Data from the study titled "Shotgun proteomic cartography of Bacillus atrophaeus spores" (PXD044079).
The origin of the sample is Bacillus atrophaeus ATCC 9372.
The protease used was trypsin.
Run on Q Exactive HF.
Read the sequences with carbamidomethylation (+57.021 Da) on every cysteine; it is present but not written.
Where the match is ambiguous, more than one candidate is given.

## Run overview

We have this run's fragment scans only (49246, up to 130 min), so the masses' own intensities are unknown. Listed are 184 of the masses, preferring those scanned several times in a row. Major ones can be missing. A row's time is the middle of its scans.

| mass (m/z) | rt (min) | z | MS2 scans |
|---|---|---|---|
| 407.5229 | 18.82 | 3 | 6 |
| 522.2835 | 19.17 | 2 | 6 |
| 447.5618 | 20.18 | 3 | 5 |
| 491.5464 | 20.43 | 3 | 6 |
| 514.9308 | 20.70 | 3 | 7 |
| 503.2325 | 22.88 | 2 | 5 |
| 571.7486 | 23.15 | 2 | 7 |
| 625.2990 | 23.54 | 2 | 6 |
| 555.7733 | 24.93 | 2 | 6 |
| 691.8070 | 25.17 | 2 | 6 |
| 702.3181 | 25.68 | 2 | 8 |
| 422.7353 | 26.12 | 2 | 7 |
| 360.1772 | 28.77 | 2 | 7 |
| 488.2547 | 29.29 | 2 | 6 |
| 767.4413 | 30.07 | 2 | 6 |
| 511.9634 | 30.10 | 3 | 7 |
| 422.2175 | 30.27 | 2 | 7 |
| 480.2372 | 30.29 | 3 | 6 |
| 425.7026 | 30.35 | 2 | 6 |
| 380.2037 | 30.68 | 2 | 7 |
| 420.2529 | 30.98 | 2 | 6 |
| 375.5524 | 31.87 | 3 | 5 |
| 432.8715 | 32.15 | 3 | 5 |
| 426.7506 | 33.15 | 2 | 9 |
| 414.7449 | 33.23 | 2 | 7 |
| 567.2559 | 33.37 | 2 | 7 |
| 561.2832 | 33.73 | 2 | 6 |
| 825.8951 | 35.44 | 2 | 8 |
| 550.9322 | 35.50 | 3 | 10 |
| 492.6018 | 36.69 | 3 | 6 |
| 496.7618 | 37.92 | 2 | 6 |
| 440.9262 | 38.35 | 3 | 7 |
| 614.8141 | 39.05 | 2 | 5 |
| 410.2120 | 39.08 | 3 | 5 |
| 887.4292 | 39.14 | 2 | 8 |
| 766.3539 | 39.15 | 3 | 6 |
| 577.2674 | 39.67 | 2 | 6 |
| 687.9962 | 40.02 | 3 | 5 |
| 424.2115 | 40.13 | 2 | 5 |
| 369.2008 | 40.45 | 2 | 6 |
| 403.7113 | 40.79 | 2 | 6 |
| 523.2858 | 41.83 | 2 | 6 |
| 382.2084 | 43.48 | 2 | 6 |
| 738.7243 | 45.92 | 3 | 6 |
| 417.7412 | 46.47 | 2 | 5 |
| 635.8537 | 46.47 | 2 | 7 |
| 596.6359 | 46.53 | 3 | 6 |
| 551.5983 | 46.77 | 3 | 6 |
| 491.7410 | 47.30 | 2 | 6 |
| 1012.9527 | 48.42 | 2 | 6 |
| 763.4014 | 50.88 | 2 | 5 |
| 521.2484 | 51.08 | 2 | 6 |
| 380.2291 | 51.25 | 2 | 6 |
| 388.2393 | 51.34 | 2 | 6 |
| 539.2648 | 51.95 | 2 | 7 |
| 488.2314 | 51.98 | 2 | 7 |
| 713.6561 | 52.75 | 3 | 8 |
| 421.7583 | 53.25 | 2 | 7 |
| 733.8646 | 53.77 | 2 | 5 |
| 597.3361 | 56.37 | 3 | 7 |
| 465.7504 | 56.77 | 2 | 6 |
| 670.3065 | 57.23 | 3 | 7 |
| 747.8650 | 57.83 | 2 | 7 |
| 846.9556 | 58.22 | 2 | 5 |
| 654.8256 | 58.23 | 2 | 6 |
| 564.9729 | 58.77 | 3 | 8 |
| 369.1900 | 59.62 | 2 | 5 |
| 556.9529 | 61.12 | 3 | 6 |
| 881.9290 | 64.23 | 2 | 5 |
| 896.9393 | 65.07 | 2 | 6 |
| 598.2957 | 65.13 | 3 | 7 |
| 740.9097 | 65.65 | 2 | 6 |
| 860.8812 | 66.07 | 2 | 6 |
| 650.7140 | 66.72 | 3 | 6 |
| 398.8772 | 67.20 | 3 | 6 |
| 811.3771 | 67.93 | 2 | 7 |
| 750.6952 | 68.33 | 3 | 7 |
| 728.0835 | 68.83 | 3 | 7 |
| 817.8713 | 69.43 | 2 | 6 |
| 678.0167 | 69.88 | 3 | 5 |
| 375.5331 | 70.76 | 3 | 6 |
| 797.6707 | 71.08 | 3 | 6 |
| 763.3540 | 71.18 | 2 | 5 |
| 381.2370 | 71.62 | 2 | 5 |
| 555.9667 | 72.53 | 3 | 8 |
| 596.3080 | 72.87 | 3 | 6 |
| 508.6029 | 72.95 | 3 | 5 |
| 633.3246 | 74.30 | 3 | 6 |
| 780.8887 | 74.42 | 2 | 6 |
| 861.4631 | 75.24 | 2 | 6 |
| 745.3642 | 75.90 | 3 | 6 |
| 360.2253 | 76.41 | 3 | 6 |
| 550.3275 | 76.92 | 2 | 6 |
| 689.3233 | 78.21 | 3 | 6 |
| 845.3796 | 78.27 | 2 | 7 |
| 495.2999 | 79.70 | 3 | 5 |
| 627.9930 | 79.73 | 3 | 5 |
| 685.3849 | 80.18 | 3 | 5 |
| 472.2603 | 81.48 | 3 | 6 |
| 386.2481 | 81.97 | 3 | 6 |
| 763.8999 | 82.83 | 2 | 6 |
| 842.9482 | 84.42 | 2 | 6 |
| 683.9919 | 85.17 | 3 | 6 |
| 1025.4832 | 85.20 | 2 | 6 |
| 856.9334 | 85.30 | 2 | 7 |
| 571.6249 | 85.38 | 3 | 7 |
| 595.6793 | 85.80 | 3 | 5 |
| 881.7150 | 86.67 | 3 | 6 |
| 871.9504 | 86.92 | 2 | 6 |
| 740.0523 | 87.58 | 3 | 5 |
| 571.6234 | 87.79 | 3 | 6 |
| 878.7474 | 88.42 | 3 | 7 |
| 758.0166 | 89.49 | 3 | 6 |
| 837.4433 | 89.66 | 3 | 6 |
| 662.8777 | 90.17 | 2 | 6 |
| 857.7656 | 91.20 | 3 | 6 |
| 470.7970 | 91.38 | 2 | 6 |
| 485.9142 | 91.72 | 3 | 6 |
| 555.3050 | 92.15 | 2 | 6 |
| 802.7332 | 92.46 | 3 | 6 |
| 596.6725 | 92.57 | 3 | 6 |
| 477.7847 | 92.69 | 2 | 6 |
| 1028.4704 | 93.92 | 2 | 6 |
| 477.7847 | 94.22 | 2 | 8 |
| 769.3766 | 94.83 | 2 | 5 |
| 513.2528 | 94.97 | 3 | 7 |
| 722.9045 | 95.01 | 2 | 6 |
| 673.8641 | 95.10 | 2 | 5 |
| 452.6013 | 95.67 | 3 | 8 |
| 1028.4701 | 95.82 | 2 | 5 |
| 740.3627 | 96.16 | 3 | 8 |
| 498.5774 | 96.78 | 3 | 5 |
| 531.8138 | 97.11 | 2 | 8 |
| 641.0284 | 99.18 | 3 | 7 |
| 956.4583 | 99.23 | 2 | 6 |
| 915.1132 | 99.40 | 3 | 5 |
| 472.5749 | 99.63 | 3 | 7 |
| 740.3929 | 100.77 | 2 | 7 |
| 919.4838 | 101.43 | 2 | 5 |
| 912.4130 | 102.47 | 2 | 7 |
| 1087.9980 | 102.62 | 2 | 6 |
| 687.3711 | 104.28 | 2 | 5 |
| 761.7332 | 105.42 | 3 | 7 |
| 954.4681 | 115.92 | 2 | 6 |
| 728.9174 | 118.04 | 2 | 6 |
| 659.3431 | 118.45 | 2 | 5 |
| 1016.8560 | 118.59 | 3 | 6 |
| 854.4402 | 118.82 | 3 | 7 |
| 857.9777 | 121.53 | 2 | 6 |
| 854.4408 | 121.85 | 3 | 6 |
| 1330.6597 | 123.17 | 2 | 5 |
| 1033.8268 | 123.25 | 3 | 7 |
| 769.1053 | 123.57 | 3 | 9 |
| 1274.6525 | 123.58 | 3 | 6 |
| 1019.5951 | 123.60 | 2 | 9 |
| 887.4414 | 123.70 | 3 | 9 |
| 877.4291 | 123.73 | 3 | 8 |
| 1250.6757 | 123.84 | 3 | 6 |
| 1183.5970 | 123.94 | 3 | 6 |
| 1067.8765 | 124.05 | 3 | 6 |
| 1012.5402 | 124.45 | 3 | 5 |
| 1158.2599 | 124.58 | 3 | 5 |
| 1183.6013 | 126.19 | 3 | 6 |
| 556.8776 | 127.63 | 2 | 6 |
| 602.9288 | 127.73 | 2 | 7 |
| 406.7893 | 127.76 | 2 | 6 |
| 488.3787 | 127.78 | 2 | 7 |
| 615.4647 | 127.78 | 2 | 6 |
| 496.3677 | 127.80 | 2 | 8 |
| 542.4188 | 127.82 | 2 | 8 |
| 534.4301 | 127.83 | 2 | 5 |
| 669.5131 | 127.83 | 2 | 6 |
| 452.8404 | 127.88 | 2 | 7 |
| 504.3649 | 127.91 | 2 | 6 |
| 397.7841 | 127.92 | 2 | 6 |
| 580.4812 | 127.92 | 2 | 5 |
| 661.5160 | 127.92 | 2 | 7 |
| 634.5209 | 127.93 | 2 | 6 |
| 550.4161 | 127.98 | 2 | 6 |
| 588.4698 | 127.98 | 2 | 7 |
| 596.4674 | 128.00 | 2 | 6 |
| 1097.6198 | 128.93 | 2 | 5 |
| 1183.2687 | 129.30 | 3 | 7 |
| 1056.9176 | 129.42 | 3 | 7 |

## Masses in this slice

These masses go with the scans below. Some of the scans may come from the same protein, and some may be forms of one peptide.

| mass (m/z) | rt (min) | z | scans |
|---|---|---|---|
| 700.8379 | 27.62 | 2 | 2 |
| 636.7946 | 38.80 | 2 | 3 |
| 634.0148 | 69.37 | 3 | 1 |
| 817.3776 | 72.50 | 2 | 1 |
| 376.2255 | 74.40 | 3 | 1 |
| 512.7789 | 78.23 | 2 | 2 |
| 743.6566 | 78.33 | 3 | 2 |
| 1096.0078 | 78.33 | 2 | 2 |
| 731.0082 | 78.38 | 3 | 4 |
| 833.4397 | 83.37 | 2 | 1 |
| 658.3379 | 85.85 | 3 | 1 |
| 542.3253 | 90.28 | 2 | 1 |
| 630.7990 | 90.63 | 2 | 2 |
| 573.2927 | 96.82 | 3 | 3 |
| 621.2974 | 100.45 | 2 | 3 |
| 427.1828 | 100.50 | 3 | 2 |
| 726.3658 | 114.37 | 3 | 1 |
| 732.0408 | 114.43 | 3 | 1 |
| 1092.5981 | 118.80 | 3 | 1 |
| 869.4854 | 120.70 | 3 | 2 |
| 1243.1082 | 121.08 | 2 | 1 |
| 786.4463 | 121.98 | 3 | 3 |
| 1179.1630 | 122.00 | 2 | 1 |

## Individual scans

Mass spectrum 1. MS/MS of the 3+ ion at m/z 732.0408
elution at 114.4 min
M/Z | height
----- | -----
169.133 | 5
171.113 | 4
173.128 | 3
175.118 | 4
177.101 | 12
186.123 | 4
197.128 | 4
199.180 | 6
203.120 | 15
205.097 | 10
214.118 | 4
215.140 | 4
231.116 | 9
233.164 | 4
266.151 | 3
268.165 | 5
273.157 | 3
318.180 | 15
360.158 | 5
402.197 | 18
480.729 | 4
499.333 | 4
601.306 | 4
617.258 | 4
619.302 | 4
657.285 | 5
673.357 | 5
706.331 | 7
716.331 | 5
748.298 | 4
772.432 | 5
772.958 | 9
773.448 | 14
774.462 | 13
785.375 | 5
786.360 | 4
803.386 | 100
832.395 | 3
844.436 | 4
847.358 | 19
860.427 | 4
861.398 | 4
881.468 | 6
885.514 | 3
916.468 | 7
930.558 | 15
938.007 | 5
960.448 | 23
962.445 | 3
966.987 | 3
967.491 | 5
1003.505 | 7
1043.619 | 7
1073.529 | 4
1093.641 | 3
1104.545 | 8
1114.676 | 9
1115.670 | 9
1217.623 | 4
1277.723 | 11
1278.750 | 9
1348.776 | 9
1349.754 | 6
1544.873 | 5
ID: M[+15.9949]VELCDVILTSLPSSNAAEK via the M+1 peak (0.90)
Peak labels: 803.386 = y8, 402.197 = y8(2+), 1104.545 = y11, 1003.505 = y10, 916.468 = y9, 706.331 = y7, 785.375 = y8-H2O, 786.360 = y8-NH3, 619.302 = y6, 1217.623 = y12

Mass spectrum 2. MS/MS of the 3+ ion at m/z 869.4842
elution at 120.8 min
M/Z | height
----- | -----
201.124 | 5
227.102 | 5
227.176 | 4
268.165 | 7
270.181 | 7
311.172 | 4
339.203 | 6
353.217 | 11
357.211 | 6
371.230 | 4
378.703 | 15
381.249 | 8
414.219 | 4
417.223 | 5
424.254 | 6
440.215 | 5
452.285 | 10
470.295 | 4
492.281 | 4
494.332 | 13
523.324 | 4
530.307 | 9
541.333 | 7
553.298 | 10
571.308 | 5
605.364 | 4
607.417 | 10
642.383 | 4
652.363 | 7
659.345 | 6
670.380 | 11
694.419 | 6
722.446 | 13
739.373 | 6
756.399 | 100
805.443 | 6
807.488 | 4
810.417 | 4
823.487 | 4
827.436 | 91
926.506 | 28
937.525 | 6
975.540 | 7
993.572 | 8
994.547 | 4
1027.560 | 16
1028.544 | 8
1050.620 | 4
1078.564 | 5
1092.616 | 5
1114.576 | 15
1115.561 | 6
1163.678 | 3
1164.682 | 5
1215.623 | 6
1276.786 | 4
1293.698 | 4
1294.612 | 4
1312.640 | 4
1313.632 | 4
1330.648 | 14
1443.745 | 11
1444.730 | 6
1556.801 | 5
ID: GLVSLAEPGILLIDTSTVAPELNQR (0.99)
Peak labels: 756.399 = y6, 827.436 = y7, 926.506 = y8, 1027.560 = y9, 1114.576 = y10, 378.703 = y6(2+), 1330.648 = y12, 494.332 = PGILL internal, 1443.745 = y13, 670.380 = b7, 452.285 = b5-H2O, 607.417 = PGILLI internal, 530.307 = y4, 381.249 = PGIL internal, 268.165 = PGI internal, 270.181 = b3, 541.333 = b6, 652.363 = b7-H2O, 357.211 = b4, 739.373 = y6-NH3, 1215.623 = y11, 339.203 = b4-H2O, 659.345 = y5, 937.525 = b10, 1556.801 = y14, 417.223 = y3, 201.124 = SL internal, 227.102 = EP internal, 470.295 = b5, 1050.620 = b11, 1313.632 = y12-NH3, 810.417 = y7-NH3, 371.230 = VSLA internal, 523.324 = b6-H2O, 227.176 = IL internal, 414.219 = y7(2+), 1276.786 = b13, 1312.640 = y12-H2O, 642.383 = a7

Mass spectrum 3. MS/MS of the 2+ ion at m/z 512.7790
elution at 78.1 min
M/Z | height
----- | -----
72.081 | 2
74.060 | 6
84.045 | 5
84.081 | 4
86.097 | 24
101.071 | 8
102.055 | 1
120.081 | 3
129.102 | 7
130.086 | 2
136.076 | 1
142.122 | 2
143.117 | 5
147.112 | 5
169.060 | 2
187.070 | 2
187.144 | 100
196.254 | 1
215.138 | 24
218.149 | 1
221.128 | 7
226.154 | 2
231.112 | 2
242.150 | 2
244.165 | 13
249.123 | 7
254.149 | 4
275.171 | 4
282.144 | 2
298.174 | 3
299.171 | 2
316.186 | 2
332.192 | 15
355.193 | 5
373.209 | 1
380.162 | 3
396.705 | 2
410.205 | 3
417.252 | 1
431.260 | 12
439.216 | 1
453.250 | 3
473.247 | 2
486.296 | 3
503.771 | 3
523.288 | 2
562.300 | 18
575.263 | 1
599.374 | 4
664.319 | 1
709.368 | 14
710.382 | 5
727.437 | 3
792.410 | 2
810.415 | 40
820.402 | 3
ID: TLTFMVGGAK (0.99)
Peak labels: 187.144 = a2, 810.415 = y8, 215.138 = b2, 86.097 = L/I immonium, 562.300 = y6, 332.192 = y4, 709.368 = y7, 431.260 = y5, 221.128 = TF-CO internal, 129.102 = y1-H2O, 249.123 = TF internal, 74.060 = a1, 147.112 = y1, 275.171 = y3, 84.081 = K-NH3 immonium, 380.162 = TFM internal, 298.174 = b3-H2O, 503.771 = precursor-H2O(2+), 453.250 = y9-H2O(2+), 120.081 = F immonium, 316.186 = b3, 130.086 = y1-NH3, 231.112 = TF-H2O internal, 72.081 = V immonium, 792.410 = y8-H2O, 396.705 = y8-H2O(2+), 218.149 = y2

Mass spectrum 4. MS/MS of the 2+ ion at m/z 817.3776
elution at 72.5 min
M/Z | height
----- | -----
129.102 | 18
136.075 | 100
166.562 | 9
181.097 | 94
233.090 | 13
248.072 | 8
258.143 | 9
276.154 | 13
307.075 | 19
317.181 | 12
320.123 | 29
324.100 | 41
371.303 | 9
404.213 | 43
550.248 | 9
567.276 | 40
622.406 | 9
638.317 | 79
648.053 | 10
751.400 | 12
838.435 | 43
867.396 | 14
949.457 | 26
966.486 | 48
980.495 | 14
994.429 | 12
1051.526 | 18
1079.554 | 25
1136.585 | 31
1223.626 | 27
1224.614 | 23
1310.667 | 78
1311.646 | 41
ID: YCSSGLQSIAYGAEK (0.99)
Peak labels: 136.075 = Y immonium, 638.317 = y6, 1310.667 = y13, 966.486 = y9, 404.213 = y4, 838.435 = y8, 324.100 = b2, 567.276 = y5, 1136.585 = y11, 1223.626 = y12, 949.457 = y9-NH3, 1079.554 = y10, 129.102 = y1-H2O, 276.154 = y2, 751.400 = y7, 550.248 = y5-NH3, 258.143 = y2-H2O

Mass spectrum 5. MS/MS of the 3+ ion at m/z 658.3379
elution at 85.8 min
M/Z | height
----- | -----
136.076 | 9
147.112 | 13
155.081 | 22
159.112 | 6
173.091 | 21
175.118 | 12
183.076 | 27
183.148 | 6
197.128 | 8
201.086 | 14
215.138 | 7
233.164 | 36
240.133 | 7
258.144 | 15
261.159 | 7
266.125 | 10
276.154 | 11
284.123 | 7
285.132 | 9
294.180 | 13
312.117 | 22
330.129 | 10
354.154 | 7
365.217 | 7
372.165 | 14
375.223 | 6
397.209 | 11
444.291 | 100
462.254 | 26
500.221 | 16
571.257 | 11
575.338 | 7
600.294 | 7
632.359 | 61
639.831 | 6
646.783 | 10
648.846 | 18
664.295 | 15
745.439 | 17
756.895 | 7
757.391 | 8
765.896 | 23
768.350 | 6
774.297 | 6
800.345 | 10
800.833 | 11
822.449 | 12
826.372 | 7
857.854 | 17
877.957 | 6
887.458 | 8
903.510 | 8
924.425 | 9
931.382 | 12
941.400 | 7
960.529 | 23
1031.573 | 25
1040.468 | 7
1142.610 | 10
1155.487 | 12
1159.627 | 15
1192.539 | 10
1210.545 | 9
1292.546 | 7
ID: EAEISFHQAGGTIGISVEK (0.99)
Peak labels: 632.359 = y6, 183.076 = b2-H2O, 462.254 = y4, 1031.573 = y11, 765.896 = y15(2+), 960.529 = y10, 312.117 = b3-H2O, 173.091 = a2, 648.846 = y13(2+), 745.439 = y7, 500.221 = SFHQ internal, 1159.627 = y12, 258.144 = y2-H2O, 372.165 = SFH internal, 201.086 = b2, 147.112 = y1, 276.154 = y2, 330.129 = b3, 1142.610 = y12-NH3, 266.125 = HQ internal, 924.425 = b8-H2O, 285.132 = FH internal, 1210.545 = b12-H2O, 197.128 = TI-H2O internal, 757.391 = y15-NH3(2+), 903.510 = y9, 575.338 = y5, 756.895 = y15-H2O(2+), 215.138 = TI internal, 354.154 = SFH-H2O internal, 877.957 = y17-H2O(2+), 375.223 = y3

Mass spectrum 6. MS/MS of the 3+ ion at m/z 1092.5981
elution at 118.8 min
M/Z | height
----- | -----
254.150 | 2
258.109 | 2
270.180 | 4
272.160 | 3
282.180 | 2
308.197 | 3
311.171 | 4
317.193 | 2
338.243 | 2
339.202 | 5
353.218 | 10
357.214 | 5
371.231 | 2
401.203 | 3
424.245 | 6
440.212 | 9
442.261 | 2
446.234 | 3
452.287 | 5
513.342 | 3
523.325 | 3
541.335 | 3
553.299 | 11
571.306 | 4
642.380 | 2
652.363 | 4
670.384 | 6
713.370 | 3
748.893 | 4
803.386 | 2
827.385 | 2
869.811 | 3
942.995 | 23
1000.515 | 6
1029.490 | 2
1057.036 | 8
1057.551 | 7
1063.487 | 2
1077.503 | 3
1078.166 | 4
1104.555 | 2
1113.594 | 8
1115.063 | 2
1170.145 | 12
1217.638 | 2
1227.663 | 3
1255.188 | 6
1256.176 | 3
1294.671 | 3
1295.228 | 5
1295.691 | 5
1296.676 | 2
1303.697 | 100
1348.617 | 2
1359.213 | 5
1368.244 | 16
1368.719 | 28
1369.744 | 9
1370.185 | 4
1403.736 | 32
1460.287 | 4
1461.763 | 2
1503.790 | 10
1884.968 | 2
Compared with scan 2, the neutral mass is about 669.34 Da heavier. Recurring here: scan 2's b3, b4, b6 and b7. Shifted by that mass, divided by the ion's charge: that scan's y6(2+) to 713.370 (y12(2+) here), y7(2+) to 748.893 (y13(2+) here), y11 to 1884.968 (y17 here).
ID: GLVSLAEPGILLIDTSTVAPELNQRIEEAAR (0.99)
Peak labels: 1303.697 = y24(2+), 1403.736 = y26(2+), 942.995 = y17(2+), 1368.244 = y25(2+), 1170.145 = y21(2+), 1503.790 = y28(2+), 1057.036 = y19(2+), 1113.594 = y20(2+), 670.384 = b7, 1000.515 = y18(2+), 1255.188 = y23(2+), 339.202 = b4-H2O, 357.214 = b4, 1359.213 = y25-H2O(2+), 452.287 = b5-H2O, 652.363 = b7-H2O, 1460.287 = y27(2+), 270.180 = b3, 748.893 = y13(2+), 541.335 = b6, 713.370 = y12(2+), 272.160 = SLA internal, 523.325 = b6-H2O, 446.234 = y4, 513.342 = a6, 401.203 = SLAE internal, 317.193 = y3, 642.380 = a7, 371.231 = VSLA internal, 1884.968 = y17, 254.150 = SLA-H2O internal

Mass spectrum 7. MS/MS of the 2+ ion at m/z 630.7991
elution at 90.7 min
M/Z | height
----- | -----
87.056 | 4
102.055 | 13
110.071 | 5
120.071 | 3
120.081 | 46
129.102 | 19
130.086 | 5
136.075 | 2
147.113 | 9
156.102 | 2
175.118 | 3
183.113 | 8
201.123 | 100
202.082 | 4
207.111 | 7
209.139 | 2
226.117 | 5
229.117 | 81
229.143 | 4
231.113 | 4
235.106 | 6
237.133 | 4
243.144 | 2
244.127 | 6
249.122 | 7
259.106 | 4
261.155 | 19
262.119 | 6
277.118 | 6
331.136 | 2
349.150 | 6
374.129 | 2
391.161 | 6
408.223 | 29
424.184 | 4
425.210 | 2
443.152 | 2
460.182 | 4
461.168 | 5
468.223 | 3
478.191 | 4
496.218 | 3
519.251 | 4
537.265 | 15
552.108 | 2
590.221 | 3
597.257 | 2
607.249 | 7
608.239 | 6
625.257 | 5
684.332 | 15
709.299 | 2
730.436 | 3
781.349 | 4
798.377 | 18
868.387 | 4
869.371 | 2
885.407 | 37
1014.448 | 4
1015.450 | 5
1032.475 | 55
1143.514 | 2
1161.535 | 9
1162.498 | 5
ID: VEFSNFEFNK (0.99)
Peak labels: 201.123 = a2, 229.117 = b2, 1032.475 = y8, 120.081 = F immonium, 885.407 = y7, 408.223 = y3, 261.155 = y2, 129.102 = y1-H2O, 798.377 = y6, 684.332 = y5, 537.265 = y4, 102.055 = E immonium, 147.113 = y1, 249.122 = EF-CO internal, 207.111 = FS-CO internal, 349.150 = FSN internal, 244.127 = y2-NH3, 262.119 = NF internal, 277.118 = EF internal, 235.106 = FS internal, 391.161 = NFE internal, 1015.450 = y8-NH3, 130.086 = y1-NH3, 478.191 = EFSN internal, 868.387 = y7-NH3, 781.349 = y6-NH3, 519.251 = y4-H2O, 424.184 = FEF internal, 202.082 = SN internal, 259.106 = EF-H2O internal, 87.056 = N immonium, 496.218 = FSNF internal, 1143.514 = y9-H2O, 243.144 = y2-H2O

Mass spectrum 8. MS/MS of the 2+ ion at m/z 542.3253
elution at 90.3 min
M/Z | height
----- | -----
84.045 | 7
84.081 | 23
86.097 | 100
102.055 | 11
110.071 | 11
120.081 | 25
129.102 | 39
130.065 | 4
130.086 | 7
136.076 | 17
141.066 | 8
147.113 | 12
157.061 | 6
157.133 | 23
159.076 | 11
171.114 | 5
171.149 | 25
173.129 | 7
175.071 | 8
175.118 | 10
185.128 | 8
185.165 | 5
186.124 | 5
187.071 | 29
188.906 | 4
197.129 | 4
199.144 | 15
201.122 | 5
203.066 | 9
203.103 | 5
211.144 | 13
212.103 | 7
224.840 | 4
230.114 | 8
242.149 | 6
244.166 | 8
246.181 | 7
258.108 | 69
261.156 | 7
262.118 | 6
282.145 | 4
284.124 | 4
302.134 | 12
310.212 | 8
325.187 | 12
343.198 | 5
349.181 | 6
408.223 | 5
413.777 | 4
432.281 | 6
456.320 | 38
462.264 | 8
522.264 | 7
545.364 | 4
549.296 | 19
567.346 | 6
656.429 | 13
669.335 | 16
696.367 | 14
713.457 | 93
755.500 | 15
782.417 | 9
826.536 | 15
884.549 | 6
ID: ADALGLSPLVK (0.99)
Peak labels: 86.097 = L/I immonium, 713.457 = y7, 258.108 = b3, 129.102 = y1-H2O, 456.320 = y4, 187.071 = b2, 157.133 = AL-CO internal, 84.081 = K-NH3 immonium, 826.536 = y8, 656.429 = y6, 211.144 = PL internal, 147.113 = y1, 159.076 = a2, 185.128 = AL internal, 230.114 = a3, 310.212 = PLV internal, 173.129 = LS-CO internal, 246.181 = y2, 130.086 = y1-NH3, 242.149 = ALG internal, 201.122 = LS internal, 171.114 = LG internal, 413.777 = y8(2+)

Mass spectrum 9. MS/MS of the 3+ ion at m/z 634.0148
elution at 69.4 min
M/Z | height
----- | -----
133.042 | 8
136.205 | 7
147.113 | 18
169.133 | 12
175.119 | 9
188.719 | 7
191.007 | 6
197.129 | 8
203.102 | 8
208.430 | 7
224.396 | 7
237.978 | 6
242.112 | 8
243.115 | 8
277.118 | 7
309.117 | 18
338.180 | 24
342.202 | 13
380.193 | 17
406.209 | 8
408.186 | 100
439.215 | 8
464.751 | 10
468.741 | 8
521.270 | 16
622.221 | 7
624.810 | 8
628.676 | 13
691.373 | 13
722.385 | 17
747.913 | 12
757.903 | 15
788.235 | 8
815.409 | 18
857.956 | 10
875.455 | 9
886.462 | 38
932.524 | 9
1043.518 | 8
ID: KGSLATVRPDDLGAICVK (0.90)
Peak labels: 886.462 = y17(2+), 147.113 = y1, 722.385 = y13(2+), 757.903 = y14(2+), 691.373 = b14(2+), 747.913 = b15(2+), 857.956 = y16(2+), 875.455 = y8, 133.042 = C(cam) immonium, 406.209 = y3

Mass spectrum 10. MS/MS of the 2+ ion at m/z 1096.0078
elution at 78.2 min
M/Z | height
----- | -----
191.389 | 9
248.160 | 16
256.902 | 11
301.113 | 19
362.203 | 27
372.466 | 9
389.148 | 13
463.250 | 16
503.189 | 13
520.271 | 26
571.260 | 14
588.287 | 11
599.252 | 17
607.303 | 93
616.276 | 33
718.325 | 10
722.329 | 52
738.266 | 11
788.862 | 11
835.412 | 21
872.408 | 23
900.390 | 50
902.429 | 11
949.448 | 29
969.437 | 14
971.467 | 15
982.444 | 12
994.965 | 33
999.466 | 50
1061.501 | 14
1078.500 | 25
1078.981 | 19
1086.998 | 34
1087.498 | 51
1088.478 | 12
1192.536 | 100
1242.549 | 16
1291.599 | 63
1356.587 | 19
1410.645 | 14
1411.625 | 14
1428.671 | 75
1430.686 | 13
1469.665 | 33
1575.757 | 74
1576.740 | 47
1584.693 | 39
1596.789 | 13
ID: AMGENIFHVNENIDSGTNTK (0.99)
Peak labels: 1192.536 = y11, 607.303 = y6, 1428.671 = y13, 1575.757 = y14, 1291.599 = y12, 722.329 = y7, 1087.498 = precursor-NH3(2+), 900.390 = b8, 999.466 = b9, 1584.693 = b14, 1086.998 = precursor-H2O(2+), 1469.665 = b13, 994.965 = y18(2+), 616.276 = b6, 949.448 = y9, 362.203 = y3, 520.271 = y5, 1078.500 = y10, 872.408 = a8, 835.412 = y8, 1356.587 = b12, 301.113 = GEN internal, 599.252 = b6-NH3, 463.250 = y4, 1242.549 = b11, 248.160 = y2, 971.467 = a9, 1411.625 = y13-NH3, 1410.645 = y13-H2O, 503.189 = b5, 389.148 = b4, 982.444 = b9-NH3

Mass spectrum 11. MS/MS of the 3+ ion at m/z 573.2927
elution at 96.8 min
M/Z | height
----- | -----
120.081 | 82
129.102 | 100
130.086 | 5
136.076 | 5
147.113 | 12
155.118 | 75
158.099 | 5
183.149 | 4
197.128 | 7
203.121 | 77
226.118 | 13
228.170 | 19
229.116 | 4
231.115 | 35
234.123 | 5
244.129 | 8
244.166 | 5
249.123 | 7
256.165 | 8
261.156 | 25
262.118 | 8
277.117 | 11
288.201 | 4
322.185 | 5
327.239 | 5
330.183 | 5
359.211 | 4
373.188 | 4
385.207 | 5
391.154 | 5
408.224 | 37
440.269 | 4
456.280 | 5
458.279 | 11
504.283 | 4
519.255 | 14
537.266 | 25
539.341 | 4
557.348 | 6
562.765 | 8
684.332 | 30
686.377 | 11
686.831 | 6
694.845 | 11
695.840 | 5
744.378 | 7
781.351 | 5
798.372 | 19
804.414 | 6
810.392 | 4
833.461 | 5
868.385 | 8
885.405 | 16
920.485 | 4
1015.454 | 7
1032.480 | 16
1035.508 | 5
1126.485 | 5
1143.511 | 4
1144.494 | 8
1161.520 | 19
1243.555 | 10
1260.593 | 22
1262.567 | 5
Relative to scan 7, this peptide measures about 457.27 Da heavier. The peaks in common include that scan's y1, y2, y3, y4, y5, y6, y7 and y8.
ID: VMVKVEFSNFEFNK (0.99)
Peak labels: 129.102 = y1-H2O, 120.081 = F immonium, 203.121 = a2, 408.224 = y3, 231.115 = b2, 684.332 = y5, 261.156 = y2, 537.266 = y4, 1260.593 = y10, 1161.520 = y9, 228.170 = VK internal, 798.372 = y6, 885.405 = y7, 1032.480 = y8, 519.255 = y4-H2O, 147.113 = y1, 694.845 = y11(2+), 458.279 = b4, 277.117 = EF internal, 1243.555 = y10-NH3, 244.129 = y2-NH3, 868.385 = y7-NH3, 1144.494 = y9-NH3, 262.118 = NF internal, 1015.454 = y8-NH3, 744.378 = y12(2+), 249.123 = EF-CO internal, 557.348 = b5, 833.461 = b7, 781.351 = y6-NH3, 130.086 = y1-NH3, 327.239 = VKV internal, 234.123 = NF-CO internal, 456.280 = VKVE internal, 330.183 = b3, 504.283 = KVEF internal, 359.211 = MVK internal, 539.341 = b5-H2O, 229.116 = VE internal, 920.485 = b8, 440.269 = b4-H2O, 1143.511 = y9-H2O

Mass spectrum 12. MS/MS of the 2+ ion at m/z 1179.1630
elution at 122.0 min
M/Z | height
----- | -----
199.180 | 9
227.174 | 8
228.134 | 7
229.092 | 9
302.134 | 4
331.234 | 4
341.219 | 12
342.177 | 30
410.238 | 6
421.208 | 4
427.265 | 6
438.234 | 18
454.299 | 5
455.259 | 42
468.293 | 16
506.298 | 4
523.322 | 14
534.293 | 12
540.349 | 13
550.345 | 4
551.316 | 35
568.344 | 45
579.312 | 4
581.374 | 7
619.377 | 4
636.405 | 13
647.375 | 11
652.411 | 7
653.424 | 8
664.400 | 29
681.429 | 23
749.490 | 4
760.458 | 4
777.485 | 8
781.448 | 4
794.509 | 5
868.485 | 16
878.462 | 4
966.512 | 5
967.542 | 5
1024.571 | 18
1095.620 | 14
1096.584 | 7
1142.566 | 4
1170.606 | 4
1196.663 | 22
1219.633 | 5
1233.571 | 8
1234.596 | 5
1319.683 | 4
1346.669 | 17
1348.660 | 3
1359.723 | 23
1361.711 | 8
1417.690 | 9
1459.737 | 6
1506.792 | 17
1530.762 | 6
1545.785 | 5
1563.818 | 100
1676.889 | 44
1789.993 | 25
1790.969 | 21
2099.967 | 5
ID: LINNLLIGFYTAGVSEALHLAK (0.99)
Peak labels: 1563.818 = y15, 568.344 = b5, 1676.889 = y16, 455.259 = b4, 551.316 = b5-NH3, 342.177 = INN internal, 664.400 = b6-NH3, 1789.993 = y17, 1359.723 = y13, 681.429 = b6, 1196.663 = y12, 438.234 = b4-NH3, 1024.571 = y10, 1506.792 = y14, 868.485 = y8, 468.293 = y4, 1095.620 = y11, 540.349 = a5, 341.219 = b3, 199.180 = a2, 229.092 = NN internal, 227.174 = b2, 777.485 = b7-NH3, 652.411 = y6, 228.134 = IN internal, 581.374 = y5, 427.265 = a4, 794.509 = b7, 454.299 = NLLI internal, 1545.785 = y15-H2O, 967.542 = y9, 781.448 = y7, 331.234 = y3

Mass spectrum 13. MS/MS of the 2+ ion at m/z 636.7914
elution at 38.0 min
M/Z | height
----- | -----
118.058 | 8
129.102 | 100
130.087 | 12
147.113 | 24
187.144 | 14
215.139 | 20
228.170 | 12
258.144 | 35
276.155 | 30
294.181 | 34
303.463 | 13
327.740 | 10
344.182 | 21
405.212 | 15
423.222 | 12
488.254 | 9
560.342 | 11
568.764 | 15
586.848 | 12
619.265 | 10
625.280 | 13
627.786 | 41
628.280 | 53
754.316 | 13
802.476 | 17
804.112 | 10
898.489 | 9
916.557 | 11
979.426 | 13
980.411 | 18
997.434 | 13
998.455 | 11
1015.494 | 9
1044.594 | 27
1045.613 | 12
ID: QFDKESFDEK (0.90)
Peak labels: 129.102 = y1-H2O, 628.280 = precursor-NH3(2+), 627.786 = precursor-H2O(2+), 258.144 = y2-H2O, 276.155 = y2, 147.113 = y1, 980.411 = b8-NH3, 625.280 = y5, 997.434 = b8, 754.316 = y6, 979.426 = b8-H2O, 130.087 = y1-NH3

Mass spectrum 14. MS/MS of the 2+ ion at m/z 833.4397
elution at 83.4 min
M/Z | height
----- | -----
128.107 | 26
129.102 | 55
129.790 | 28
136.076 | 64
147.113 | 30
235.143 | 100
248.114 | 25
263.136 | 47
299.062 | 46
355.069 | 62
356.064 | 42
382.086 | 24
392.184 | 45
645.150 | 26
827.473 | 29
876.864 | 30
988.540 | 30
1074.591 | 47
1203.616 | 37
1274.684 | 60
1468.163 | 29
ID: VYEAESTSQVLNVVK (0.60)
Peak labels: 235.143 = a2, 136.076 = Y immonium, 1274.684 = y12, 129.102 = y1-H2O, 263.136 = b2, 392.184 = b3, 147.113 = y1

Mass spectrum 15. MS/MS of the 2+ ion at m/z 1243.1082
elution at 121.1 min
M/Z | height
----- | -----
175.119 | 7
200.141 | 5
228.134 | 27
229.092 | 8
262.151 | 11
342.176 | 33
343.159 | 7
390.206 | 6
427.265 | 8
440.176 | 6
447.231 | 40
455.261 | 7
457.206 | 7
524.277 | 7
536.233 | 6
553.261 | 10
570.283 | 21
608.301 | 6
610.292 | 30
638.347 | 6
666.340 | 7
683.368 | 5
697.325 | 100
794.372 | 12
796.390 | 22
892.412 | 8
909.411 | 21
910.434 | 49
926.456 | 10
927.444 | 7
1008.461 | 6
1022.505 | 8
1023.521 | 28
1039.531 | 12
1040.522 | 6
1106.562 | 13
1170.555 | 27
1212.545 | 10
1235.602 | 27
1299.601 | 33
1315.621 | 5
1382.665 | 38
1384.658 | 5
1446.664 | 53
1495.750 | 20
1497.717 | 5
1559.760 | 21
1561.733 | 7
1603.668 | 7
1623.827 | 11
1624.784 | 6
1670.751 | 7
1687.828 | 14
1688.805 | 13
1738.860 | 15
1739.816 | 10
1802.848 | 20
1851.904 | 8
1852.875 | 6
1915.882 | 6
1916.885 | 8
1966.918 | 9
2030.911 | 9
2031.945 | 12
ID: INNLDLDQLFEM[+15.9949]LNVSYGQSR (0.99)
Peak labels: 697.325 = y6, 1446.664 = y12, 910.434 = y8, 447.231 = y4, 1382.665 = y12-CH4SO, 1299.601 = y11, 342.176 = b3, 610.292 = y5, 1023.521 = y9, 1170.555 = y10, 1235.602 = y11-CH4SO, 228.134 = b2, 796.390 = y7, 1559.760 = y13, 570.283 = b5, 1802.848 = y15, 1495.750 = y13-CH4SO, 1106.562 = y10-CH4SO, 1039.531 = b9, 262.151 = y2, 926.456 = b8, 553.261 = b5-NH3, 1022.505 = b9-NH3, 427.265 = a4, 229.092 = NN internal, 175.119 = y1, 457.206 = NNLD internal, 666.340 = b6-NH3, 455.261 = b4, 343.159 = NLD internal, 390.206 = y3, 683.368 = b6, 200.141 = a2

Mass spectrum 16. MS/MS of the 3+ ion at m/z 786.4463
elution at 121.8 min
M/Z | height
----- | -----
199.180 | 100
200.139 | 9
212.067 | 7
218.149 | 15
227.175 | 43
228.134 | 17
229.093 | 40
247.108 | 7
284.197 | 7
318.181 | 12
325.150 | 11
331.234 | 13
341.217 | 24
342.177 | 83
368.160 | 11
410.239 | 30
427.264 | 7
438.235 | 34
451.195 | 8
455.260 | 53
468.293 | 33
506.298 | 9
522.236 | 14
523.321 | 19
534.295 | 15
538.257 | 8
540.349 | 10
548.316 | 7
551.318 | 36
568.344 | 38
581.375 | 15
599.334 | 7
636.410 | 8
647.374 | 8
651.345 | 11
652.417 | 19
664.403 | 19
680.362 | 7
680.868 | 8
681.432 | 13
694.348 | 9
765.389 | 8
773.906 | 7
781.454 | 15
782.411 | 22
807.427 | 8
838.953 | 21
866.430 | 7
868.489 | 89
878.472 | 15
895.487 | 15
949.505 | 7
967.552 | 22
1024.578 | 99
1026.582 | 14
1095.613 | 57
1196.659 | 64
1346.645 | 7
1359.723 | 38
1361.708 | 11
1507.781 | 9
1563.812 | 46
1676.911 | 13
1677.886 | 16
Same neutral mass as scan 12, in a different charge state and at about the same time. Shared peaks include that scan's y8, y9, y10, y11, y12, y13, y15 and y16.
ID: LINNLLIGFYTAGVSEALHLAK (0.99)
Peak labels: 199.180 = a2, 1024.578 = y10, 868.489 = y8, 342.177 = INN internal, 1196.659 = y12, 1095.613 = y11, 455.260 = b4, 1563.812 = y15, 227.175 = b2, 229.093 = NN internal, 568.344 = b5, 1359.723 = y13, 551.318 = b5-NH3, 438.235 = b4-NH3, 468.293 = y4, 341.217 = b3, 967.552 = y9, 782.411 = y15(2+), 838.953 = y16(2+), 664.403 = b6-NH3, 652.417 = y6, 228.134 = IN internal, 781.454 = y7, 218.149 = y2, 895.487 = y17(2+), 581.375 = y5, 331.234 = y3, 1676.911 = y16, 681.432 = b6, 318.181 = IGF internal, 368.160 = GFY internal, 540.349 = a5, 200.139 = y2-H2O, 680.868 = y13(2+)+i, 680.362 = y13(2+), 284.197 = LIG internal, 427.264 = a4, 548.316 = y11(2+)

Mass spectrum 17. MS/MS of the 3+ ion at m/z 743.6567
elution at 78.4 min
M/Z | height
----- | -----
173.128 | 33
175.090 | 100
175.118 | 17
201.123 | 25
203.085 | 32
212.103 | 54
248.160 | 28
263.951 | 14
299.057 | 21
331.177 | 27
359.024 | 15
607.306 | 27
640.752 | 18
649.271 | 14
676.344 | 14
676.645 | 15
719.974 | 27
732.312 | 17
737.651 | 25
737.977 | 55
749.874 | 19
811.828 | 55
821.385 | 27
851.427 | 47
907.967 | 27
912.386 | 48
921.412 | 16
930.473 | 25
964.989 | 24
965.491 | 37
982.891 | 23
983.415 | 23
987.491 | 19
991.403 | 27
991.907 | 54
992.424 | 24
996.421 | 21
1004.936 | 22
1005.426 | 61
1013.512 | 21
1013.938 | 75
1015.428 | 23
ID: no confident match

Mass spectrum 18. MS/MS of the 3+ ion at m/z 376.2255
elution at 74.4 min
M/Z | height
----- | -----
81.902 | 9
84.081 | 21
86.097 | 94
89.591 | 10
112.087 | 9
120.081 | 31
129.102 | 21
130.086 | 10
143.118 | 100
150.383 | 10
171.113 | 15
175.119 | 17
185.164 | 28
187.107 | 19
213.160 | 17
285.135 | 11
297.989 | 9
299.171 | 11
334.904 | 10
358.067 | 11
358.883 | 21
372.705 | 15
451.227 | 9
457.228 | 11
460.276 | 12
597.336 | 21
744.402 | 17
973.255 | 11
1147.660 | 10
ID: GIVLFHEALK (0.90)
Peak labels: 143.118 = a2, 86.097 = L/I immonium, 120.081 = F immonium, 185.164 = IV-CO internal, 129.102 = y1-H2O, 597.336 = y5, 84.081 = K-NH3 immonium, 213.160 = IV internal, 744.402 = y6, 372.705 = y6(2+), 171.113 = b2, 460.276 = y4, 285.135 = FH internal, 299.171 = y5(2+), 130.086 = y1-NH3, 451.227 = HEAL internal

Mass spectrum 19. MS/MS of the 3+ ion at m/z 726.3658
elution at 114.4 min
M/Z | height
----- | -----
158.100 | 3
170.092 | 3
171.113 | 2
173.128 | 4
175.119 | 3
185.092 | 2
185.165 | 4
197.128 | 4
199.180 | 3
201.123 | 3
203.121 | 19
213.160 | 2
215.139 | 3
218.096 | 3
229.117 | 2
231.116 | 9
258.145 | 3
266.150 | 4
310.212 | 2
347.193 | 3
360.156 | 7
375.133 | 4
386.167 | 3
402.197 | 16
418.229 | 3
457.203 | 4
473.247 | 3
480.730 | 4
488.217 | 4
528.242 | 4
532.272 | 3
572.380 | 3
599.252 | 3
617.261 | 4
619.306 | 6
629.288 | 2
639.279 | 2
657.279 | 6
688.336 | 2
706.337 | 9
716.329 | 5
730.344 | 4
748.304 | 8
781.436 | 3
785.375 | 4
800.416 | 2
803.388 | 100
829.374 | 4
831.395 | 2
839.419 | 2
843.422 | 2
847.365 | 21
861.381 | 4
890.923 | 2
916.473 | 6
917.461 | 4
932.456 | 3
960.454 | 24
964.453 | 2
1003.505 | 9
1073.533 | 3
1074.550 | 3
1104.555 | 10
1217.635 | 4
ID: MVELCDVILTSLPSSNAAEK (0.99)
Peak labels: 803.388 = y8, 960.454 = b8, 847.365 = b7, 203.121 = a2, 402.197 = y8(2+), 1104.555 = y11, 1003.505 = y10, 706.337 = y7, 231.116 = b2, 748.304 = b6, 360.156 = b3, 916.473 = y9, 619.306 = y6, 185.165 = VI-CO internal, 375.133 = CDV internal, 488.217 = LCDV internal, 528.242 = PSSNAA internal, 785.375 = y8-H2O, 173.128 = SL-CO internal, 1217.635 = y12, 457.203 = PSSNA internal, 197.128 = LT-H2O internal, 532.272 = y5, 347.193 = y3, 1073.533 = b9, 932.456 = a8, 258.145 = y2-H2O, 215.139 = LT internal, 386.167 = PSSN internal, 201.123 = SL internal, 418.229 = y4, 473.247 = b4, 688.336 = y7-H2O, 185.092 = PS internal, 229.117 = VE internal, 213.160 = VI internal

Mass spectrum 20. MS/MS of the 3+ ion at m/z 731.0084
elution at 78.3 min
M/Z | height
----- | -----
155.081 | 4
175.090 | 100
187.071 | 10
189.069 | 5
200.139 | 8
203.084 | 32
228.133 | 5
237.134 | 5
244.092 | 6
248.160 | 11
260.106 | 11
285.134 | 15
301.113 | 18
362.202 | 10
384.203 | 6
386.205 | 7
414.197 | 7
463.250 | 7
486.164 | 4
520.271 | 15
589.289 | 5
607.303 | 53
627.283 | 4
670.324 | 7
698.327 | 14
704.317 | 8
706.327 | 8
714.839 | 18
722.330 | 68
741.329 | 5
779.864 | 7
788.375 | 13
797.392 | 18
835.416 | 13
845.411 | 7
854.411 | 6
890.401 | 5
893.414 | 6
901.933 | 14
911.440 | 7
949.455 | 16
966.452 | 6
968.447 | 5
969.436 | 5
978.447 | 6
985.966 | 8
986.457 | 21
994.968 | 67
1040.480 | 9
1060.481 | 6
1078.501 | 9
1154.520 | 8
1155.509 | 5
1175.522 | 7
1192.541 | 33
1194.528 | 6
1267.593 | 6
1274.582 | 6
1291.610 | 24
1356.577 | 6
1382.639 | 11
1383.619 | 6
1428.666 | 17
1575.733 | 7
The same neutral mass as scan 10, in a different charge state and at about the same time. The peaks in common include scan 10's y8, y9, y10, y11, y12, y13, y14 and y18(2+).
ID: AMGENIFHVNENIDSGTNTK (0.99)
Peak labels: 175.090 = a2, 722.330 = y7, 994.968 = y18(2+), 607.303 = y6, 1192.541 = y11, 203.084 = b2, 1291.610 = y12, 986.457 = y18-NH3(2+), 714.839 = y13(2+), 301.113 = GEN internal, 1428.666 = y13, 949.455 = y9, 520.271 = y5, 285.134 = FH internal, 901.933 = y16(2+), 788.375 = y14(2+), 835.416 = y8, 248.160 = y2, 260.106 = b3, 187.071 = GE internal, 362.202 = y3, 1078.501 = y10, 985.966 = y18-H2O(2+), 200.139 = NI-CO internal, 704.317 = y7-H2O, 706.327 = y13-NH3(2+), 1175.522 = y11-NH3, 414.197 = GENI internal, 1575.733 = y14, 463.250 = y4, 779.864 = y14-NH3(2+), 1274.582 = y12-NH3, 893.414 = y16-NH3(2+), 966.452 = y17(2+), 1060.481 = y19(2+), 384.203 = FHV internal, 244.092 = EN internal, 228.133 = NI internal, 589.289 = y6-H2O, 237.134 = HV internal, 189.069 = MG internal, 486.164 = b5-NH3

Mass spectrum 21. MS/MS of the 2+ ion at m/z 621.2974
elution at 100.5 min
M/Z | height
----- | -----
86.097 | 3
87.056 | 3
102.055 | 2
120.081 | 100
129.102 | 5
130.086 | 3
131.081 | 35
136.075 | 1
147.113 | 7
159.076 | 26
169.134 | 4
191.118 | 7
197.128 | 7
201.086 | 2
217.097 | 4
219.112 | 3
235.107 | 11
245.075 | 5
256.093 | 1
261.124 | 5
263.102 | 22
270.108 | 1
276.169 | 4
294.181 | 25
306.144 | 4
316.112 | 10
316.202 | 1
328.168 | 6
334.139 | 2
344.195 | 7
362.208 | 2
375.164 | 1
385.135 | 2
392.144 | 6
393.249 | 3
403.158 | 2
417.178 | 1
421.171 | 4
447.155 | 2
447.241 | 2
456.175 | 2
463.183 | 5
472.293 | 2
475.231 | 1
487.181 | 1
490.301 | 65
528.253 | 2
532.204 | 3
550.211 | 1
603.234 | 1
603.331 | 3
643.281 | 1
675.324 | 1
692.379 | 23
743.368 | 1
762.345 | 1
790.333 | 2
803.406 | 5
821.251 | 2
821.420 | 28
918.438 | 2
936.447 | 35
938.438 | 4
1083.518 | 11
ID: SAFDEAMPVFK (0.99)
Peak labels: 120.081 = F immonium, 490.301 = y4, 936.447 = y8, 131.081 = a2, 821.420 = y7, 159.076 = b2, 294.181 = y2, 692.379 = y6, 263.102 = FD internal, 235.107 = FD-CO internal, 1083.518 = y9, 316.112 = DEA internal, 147.113 = y1, 191.118 = AF-CO internal, 197.128 = PV internal, 344.195 = PVF internal, 328.168 = MPV internal, 392.144 = FDE internal, 803.406 = y7-H2O, 245.075 = DE internal, 463.183 = AFDE internal, 129.102 = y1-H2O, 276.169 = y2-H2O, 306.144 = b3, 421.171 = b4, 169.134 = PV-CO internal, 393.249 = y3, 532.204 = b5-H2O, 219.112 = AF internal, 130.086 = y1-NH3, 403.158 = b4-H2O, 334.139 = AFD internal, 918.438 = y8-H2O, 102.055 = E immonium, 447.155 = DEAM internal, 201.086 = EA internal, 472.293 = y4-H2O, 603.234 = b6-H2O, 550.211 = b5

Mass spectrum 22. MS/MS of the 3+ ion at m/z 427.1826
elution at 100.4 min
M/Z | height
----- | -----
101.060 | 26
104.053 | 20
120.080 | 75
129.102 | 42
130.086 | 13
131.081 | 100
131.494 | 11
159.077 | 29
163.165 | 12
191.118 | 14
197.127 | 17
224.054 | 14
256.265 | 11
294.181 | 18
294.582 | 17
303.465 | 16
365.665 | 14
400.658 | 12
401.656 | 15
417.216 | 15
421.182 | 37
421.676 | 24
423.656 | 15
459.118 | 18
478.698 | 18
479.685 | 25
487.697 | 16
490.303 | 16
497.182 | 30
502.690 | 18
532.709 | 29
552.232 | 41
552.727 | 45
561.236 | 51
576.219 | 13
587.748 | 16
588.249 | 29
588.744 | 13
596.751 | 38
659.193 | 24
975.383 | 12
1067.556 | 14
Relative to scan 21, this peptide measures about 37.95 Da heavier. The peaks in common include scan 21's b2, y2 and y4. Shifted by that mass: that scan's b4 to 459.118.
ID: SAFDEAMPVFK, carrying a calcium ion in place of two protons (+37.947 Da) at an undetermined site (0.90)
Peak labels: 131.081 = a2, 120.080 = F immonium, 561.236 = y9(2+), 552.727 = y9-NH3(2+), 129.102 = y1-H2O, 552.232 = y9-H2O(2+), 596.751 = y10(2+), 421.182 = precursor-H2O(3+), 588.249 = y10-NH3(2+), 159.077 = b2, 659.193 = b6, 104.053 = M immonium, 478.698 = y8-H2O(2+), 294.181 = y2, 459.118 = b4, 197.127 = y3(2+), 487.697 = y8(2+), 490.303 = y4, 587.748 = y10-H2O(2+), 130.086 = y1-NH3

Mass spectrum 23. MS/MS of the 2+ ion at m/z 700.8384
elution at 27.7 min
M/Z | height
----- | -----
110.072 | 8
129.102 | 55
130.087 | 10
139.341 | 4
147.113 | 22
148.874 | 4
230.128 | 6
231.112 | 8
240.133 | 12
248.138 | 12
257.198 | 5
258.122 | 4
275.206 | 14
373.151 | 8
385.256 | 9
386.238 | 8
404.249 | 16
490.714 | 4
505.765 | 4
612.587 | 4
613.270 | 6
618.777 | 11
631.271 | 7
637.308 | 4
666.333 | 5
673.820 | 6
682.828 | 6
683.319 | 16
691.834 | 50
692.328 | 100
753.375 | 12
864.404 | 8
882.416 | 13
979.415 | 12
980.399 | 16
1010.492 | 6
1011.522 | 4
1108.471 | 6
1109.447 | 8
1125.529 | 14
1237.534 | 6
Compared with scan 13, this peptide measures about 128.09 Da heavier. The peaks in common include that scan's y1. Shifted by that mass: scan 13's y2 to 404.249 (y3 here), y5 to 753.375 (y6 here).
ID: QFDKESFDEKK (0.99)
Peak labels: 692.328 = precursor-NH3(2+), 129.102 = y1-H2O, 691.834 = precursor-H2O(2+), 147.113 = y1, 980.399 = b8-NH3, 404.249 = y3, 275.206 = y2, 1125.529 = y9, 882.416 = b7, 248.138 = a2, 979.415 = b8-H2O, 753.375 = y6, 618.777 = b10-H2O(2+), 130.087 = y1-NH3, 1109.447 = b9-NH3, 864.404 = b7-H2O, 386.238 = y3-H2O, 373.151 = b3-H2O, 631.271 = b5-NH3, 1237.534 = b10-NH3, 1108.471 = b9-H2O, 257.198 = y2-H2O, 666.333 = y5, 258.122 = b2-H2O, 505.765 = y8(2+)

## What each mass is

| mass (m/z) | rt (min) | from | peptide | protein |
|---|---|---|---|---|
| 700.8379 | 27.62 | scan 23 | QFDKESFDEKK | Lipoprotein (A0ABM5M4P2) |
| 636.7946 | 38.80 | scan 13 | QFDKESFDEK | Lipoprotein (A0ABM5M4P2) |
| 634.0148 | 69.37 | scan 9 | KGSLATVRPDDLGAICVK | acetyl-CoA C-acyltransferase (A0ABM5M0X5) |
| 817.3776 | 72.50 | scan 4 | YCSSGLQSIAYGAEK | acetyl-CoA C-acyltransferase (A0ABM5M0X5) |
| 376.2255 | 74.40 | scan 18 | GIVLFHEALK | Activator of nitric oxide reductase (A0ABM5LXD0) |
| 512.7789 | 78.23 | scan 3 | TLTFMVGGAK | 3-hydroxyisobutyrate dehydrogenase (A0ABM5LUM6) |
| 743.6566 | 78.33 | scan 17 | no label | - |
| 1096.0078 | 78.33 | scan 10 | AMGENIFHVNENIDSGTNTK | 3-hydroxyisobutyrate dehydrogenase (A0ABM5LUM6) |
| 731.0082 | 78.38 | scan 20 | AMGENIFHVNENIDSGTNTK | 3-hydroxyisobutyrate dehydrogenase (A0ABM5LUM6) |
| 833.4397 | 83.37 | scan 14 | VYEAESTSQVLNVVK (uncertain) | Activator of nitric oxide reductase (A0ABM5LXD0), if the peptide is right |
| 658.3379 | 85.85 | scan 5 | EAEISFHQAGGTIGISVEK | 3-hydroxyisobutyrate dehydrogenase (A0ABM5LUM6) |
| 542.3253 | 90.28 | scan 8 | ADALGLSPLVK | acetyl-CoA C-acyltransferase (A0ABM5M0X5) |
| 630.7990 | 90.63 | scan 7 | VEFSNFEFNK | Lipoprotein (A0ABM5M4P2) |
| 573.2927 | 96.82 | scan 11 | VMVKVEFSNFEFNK | Lipoprotein (A0ABM5M4P2) |
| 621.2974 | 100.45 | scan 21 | SAFDEAMPVFK | 3-hydroxyisobutyrate dehydrogenase (A0ABM5LUM6) |
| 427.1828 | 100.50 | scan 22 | SAFDEAMPVFK and a calcium ion in place of two protons (+37.947 Da), position not fixed by the fragments | 3-hydroxyisobutyrate dehydrogenase (A0ABM5LUM6) |
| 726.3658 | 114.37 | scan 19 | MVELCDVILTSLPSSNAAEK | 3-hydroxyisobutyrate dehydrogenase (A0ABM5LUM6) |
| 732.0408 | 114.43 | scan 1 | M[+15.9949]VELCDVILTSLPSSNAAEK via the M+1 peak | 3-hydroxyisobutyrate dehydrogenase (A0ABM5LUM6) |
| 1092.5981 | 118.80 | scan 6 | GLVSLAEPGILLIDTSTVAPELNQRIEEAAR | 3-hydroxyisobutyrate dehydrogenase (A0ABM5LUM6) |
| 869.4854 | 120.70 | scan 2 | GLVSLAEPGILLIDTSTVAPELNQR | 3-hydroxyisobutyrate dehydrogenase (A0ABM5LUM6) |
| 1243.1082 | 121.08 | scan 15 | INNLDLDQLFEM[+15.9949]LNVSYGQSR | 3-hydroxyisobutyrate dehydrogenase (A0ABM5LUM6) |
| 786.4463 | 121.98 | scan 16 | LINNLLIGFYTAGVSEALHLAK | 3-hydroxyisobutyrate dehydrogenase (A0ABM5LUM6) |
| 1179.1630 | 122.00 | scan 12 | LINNLLIGFYTAGVSEALHLAK | 3-hydroxyisobutyrate dehydrogenase (A0ABM5LUM6) |

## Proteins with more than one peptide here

- Scans 1, 2, 3, 5, 6, 10, 12, 15, 16, 19, 20, 21 and 22: 9 peptides of 3-hydroxyisobutyrate dehydrogenase (BATR1942_02815, A0ABM5LUM6). These scans cover residues 35-73, 80-110 and 132-215 of its 294 residues.
- Scans 4, 8 and 9: 3 peptides of acetyl-CoA C-acyltransferase (BATR1942_14335, A0ABM5M0X5). These scans cover residues 19-36, 89-103 and 263-273 of its 391 residues.
- Scans 7, 11, 13 and 23: 4 peptides of Lipoprotein (BATR1942_21055, A0ABM5M4P2). These scans cover residues 183-207 of its 335 residues.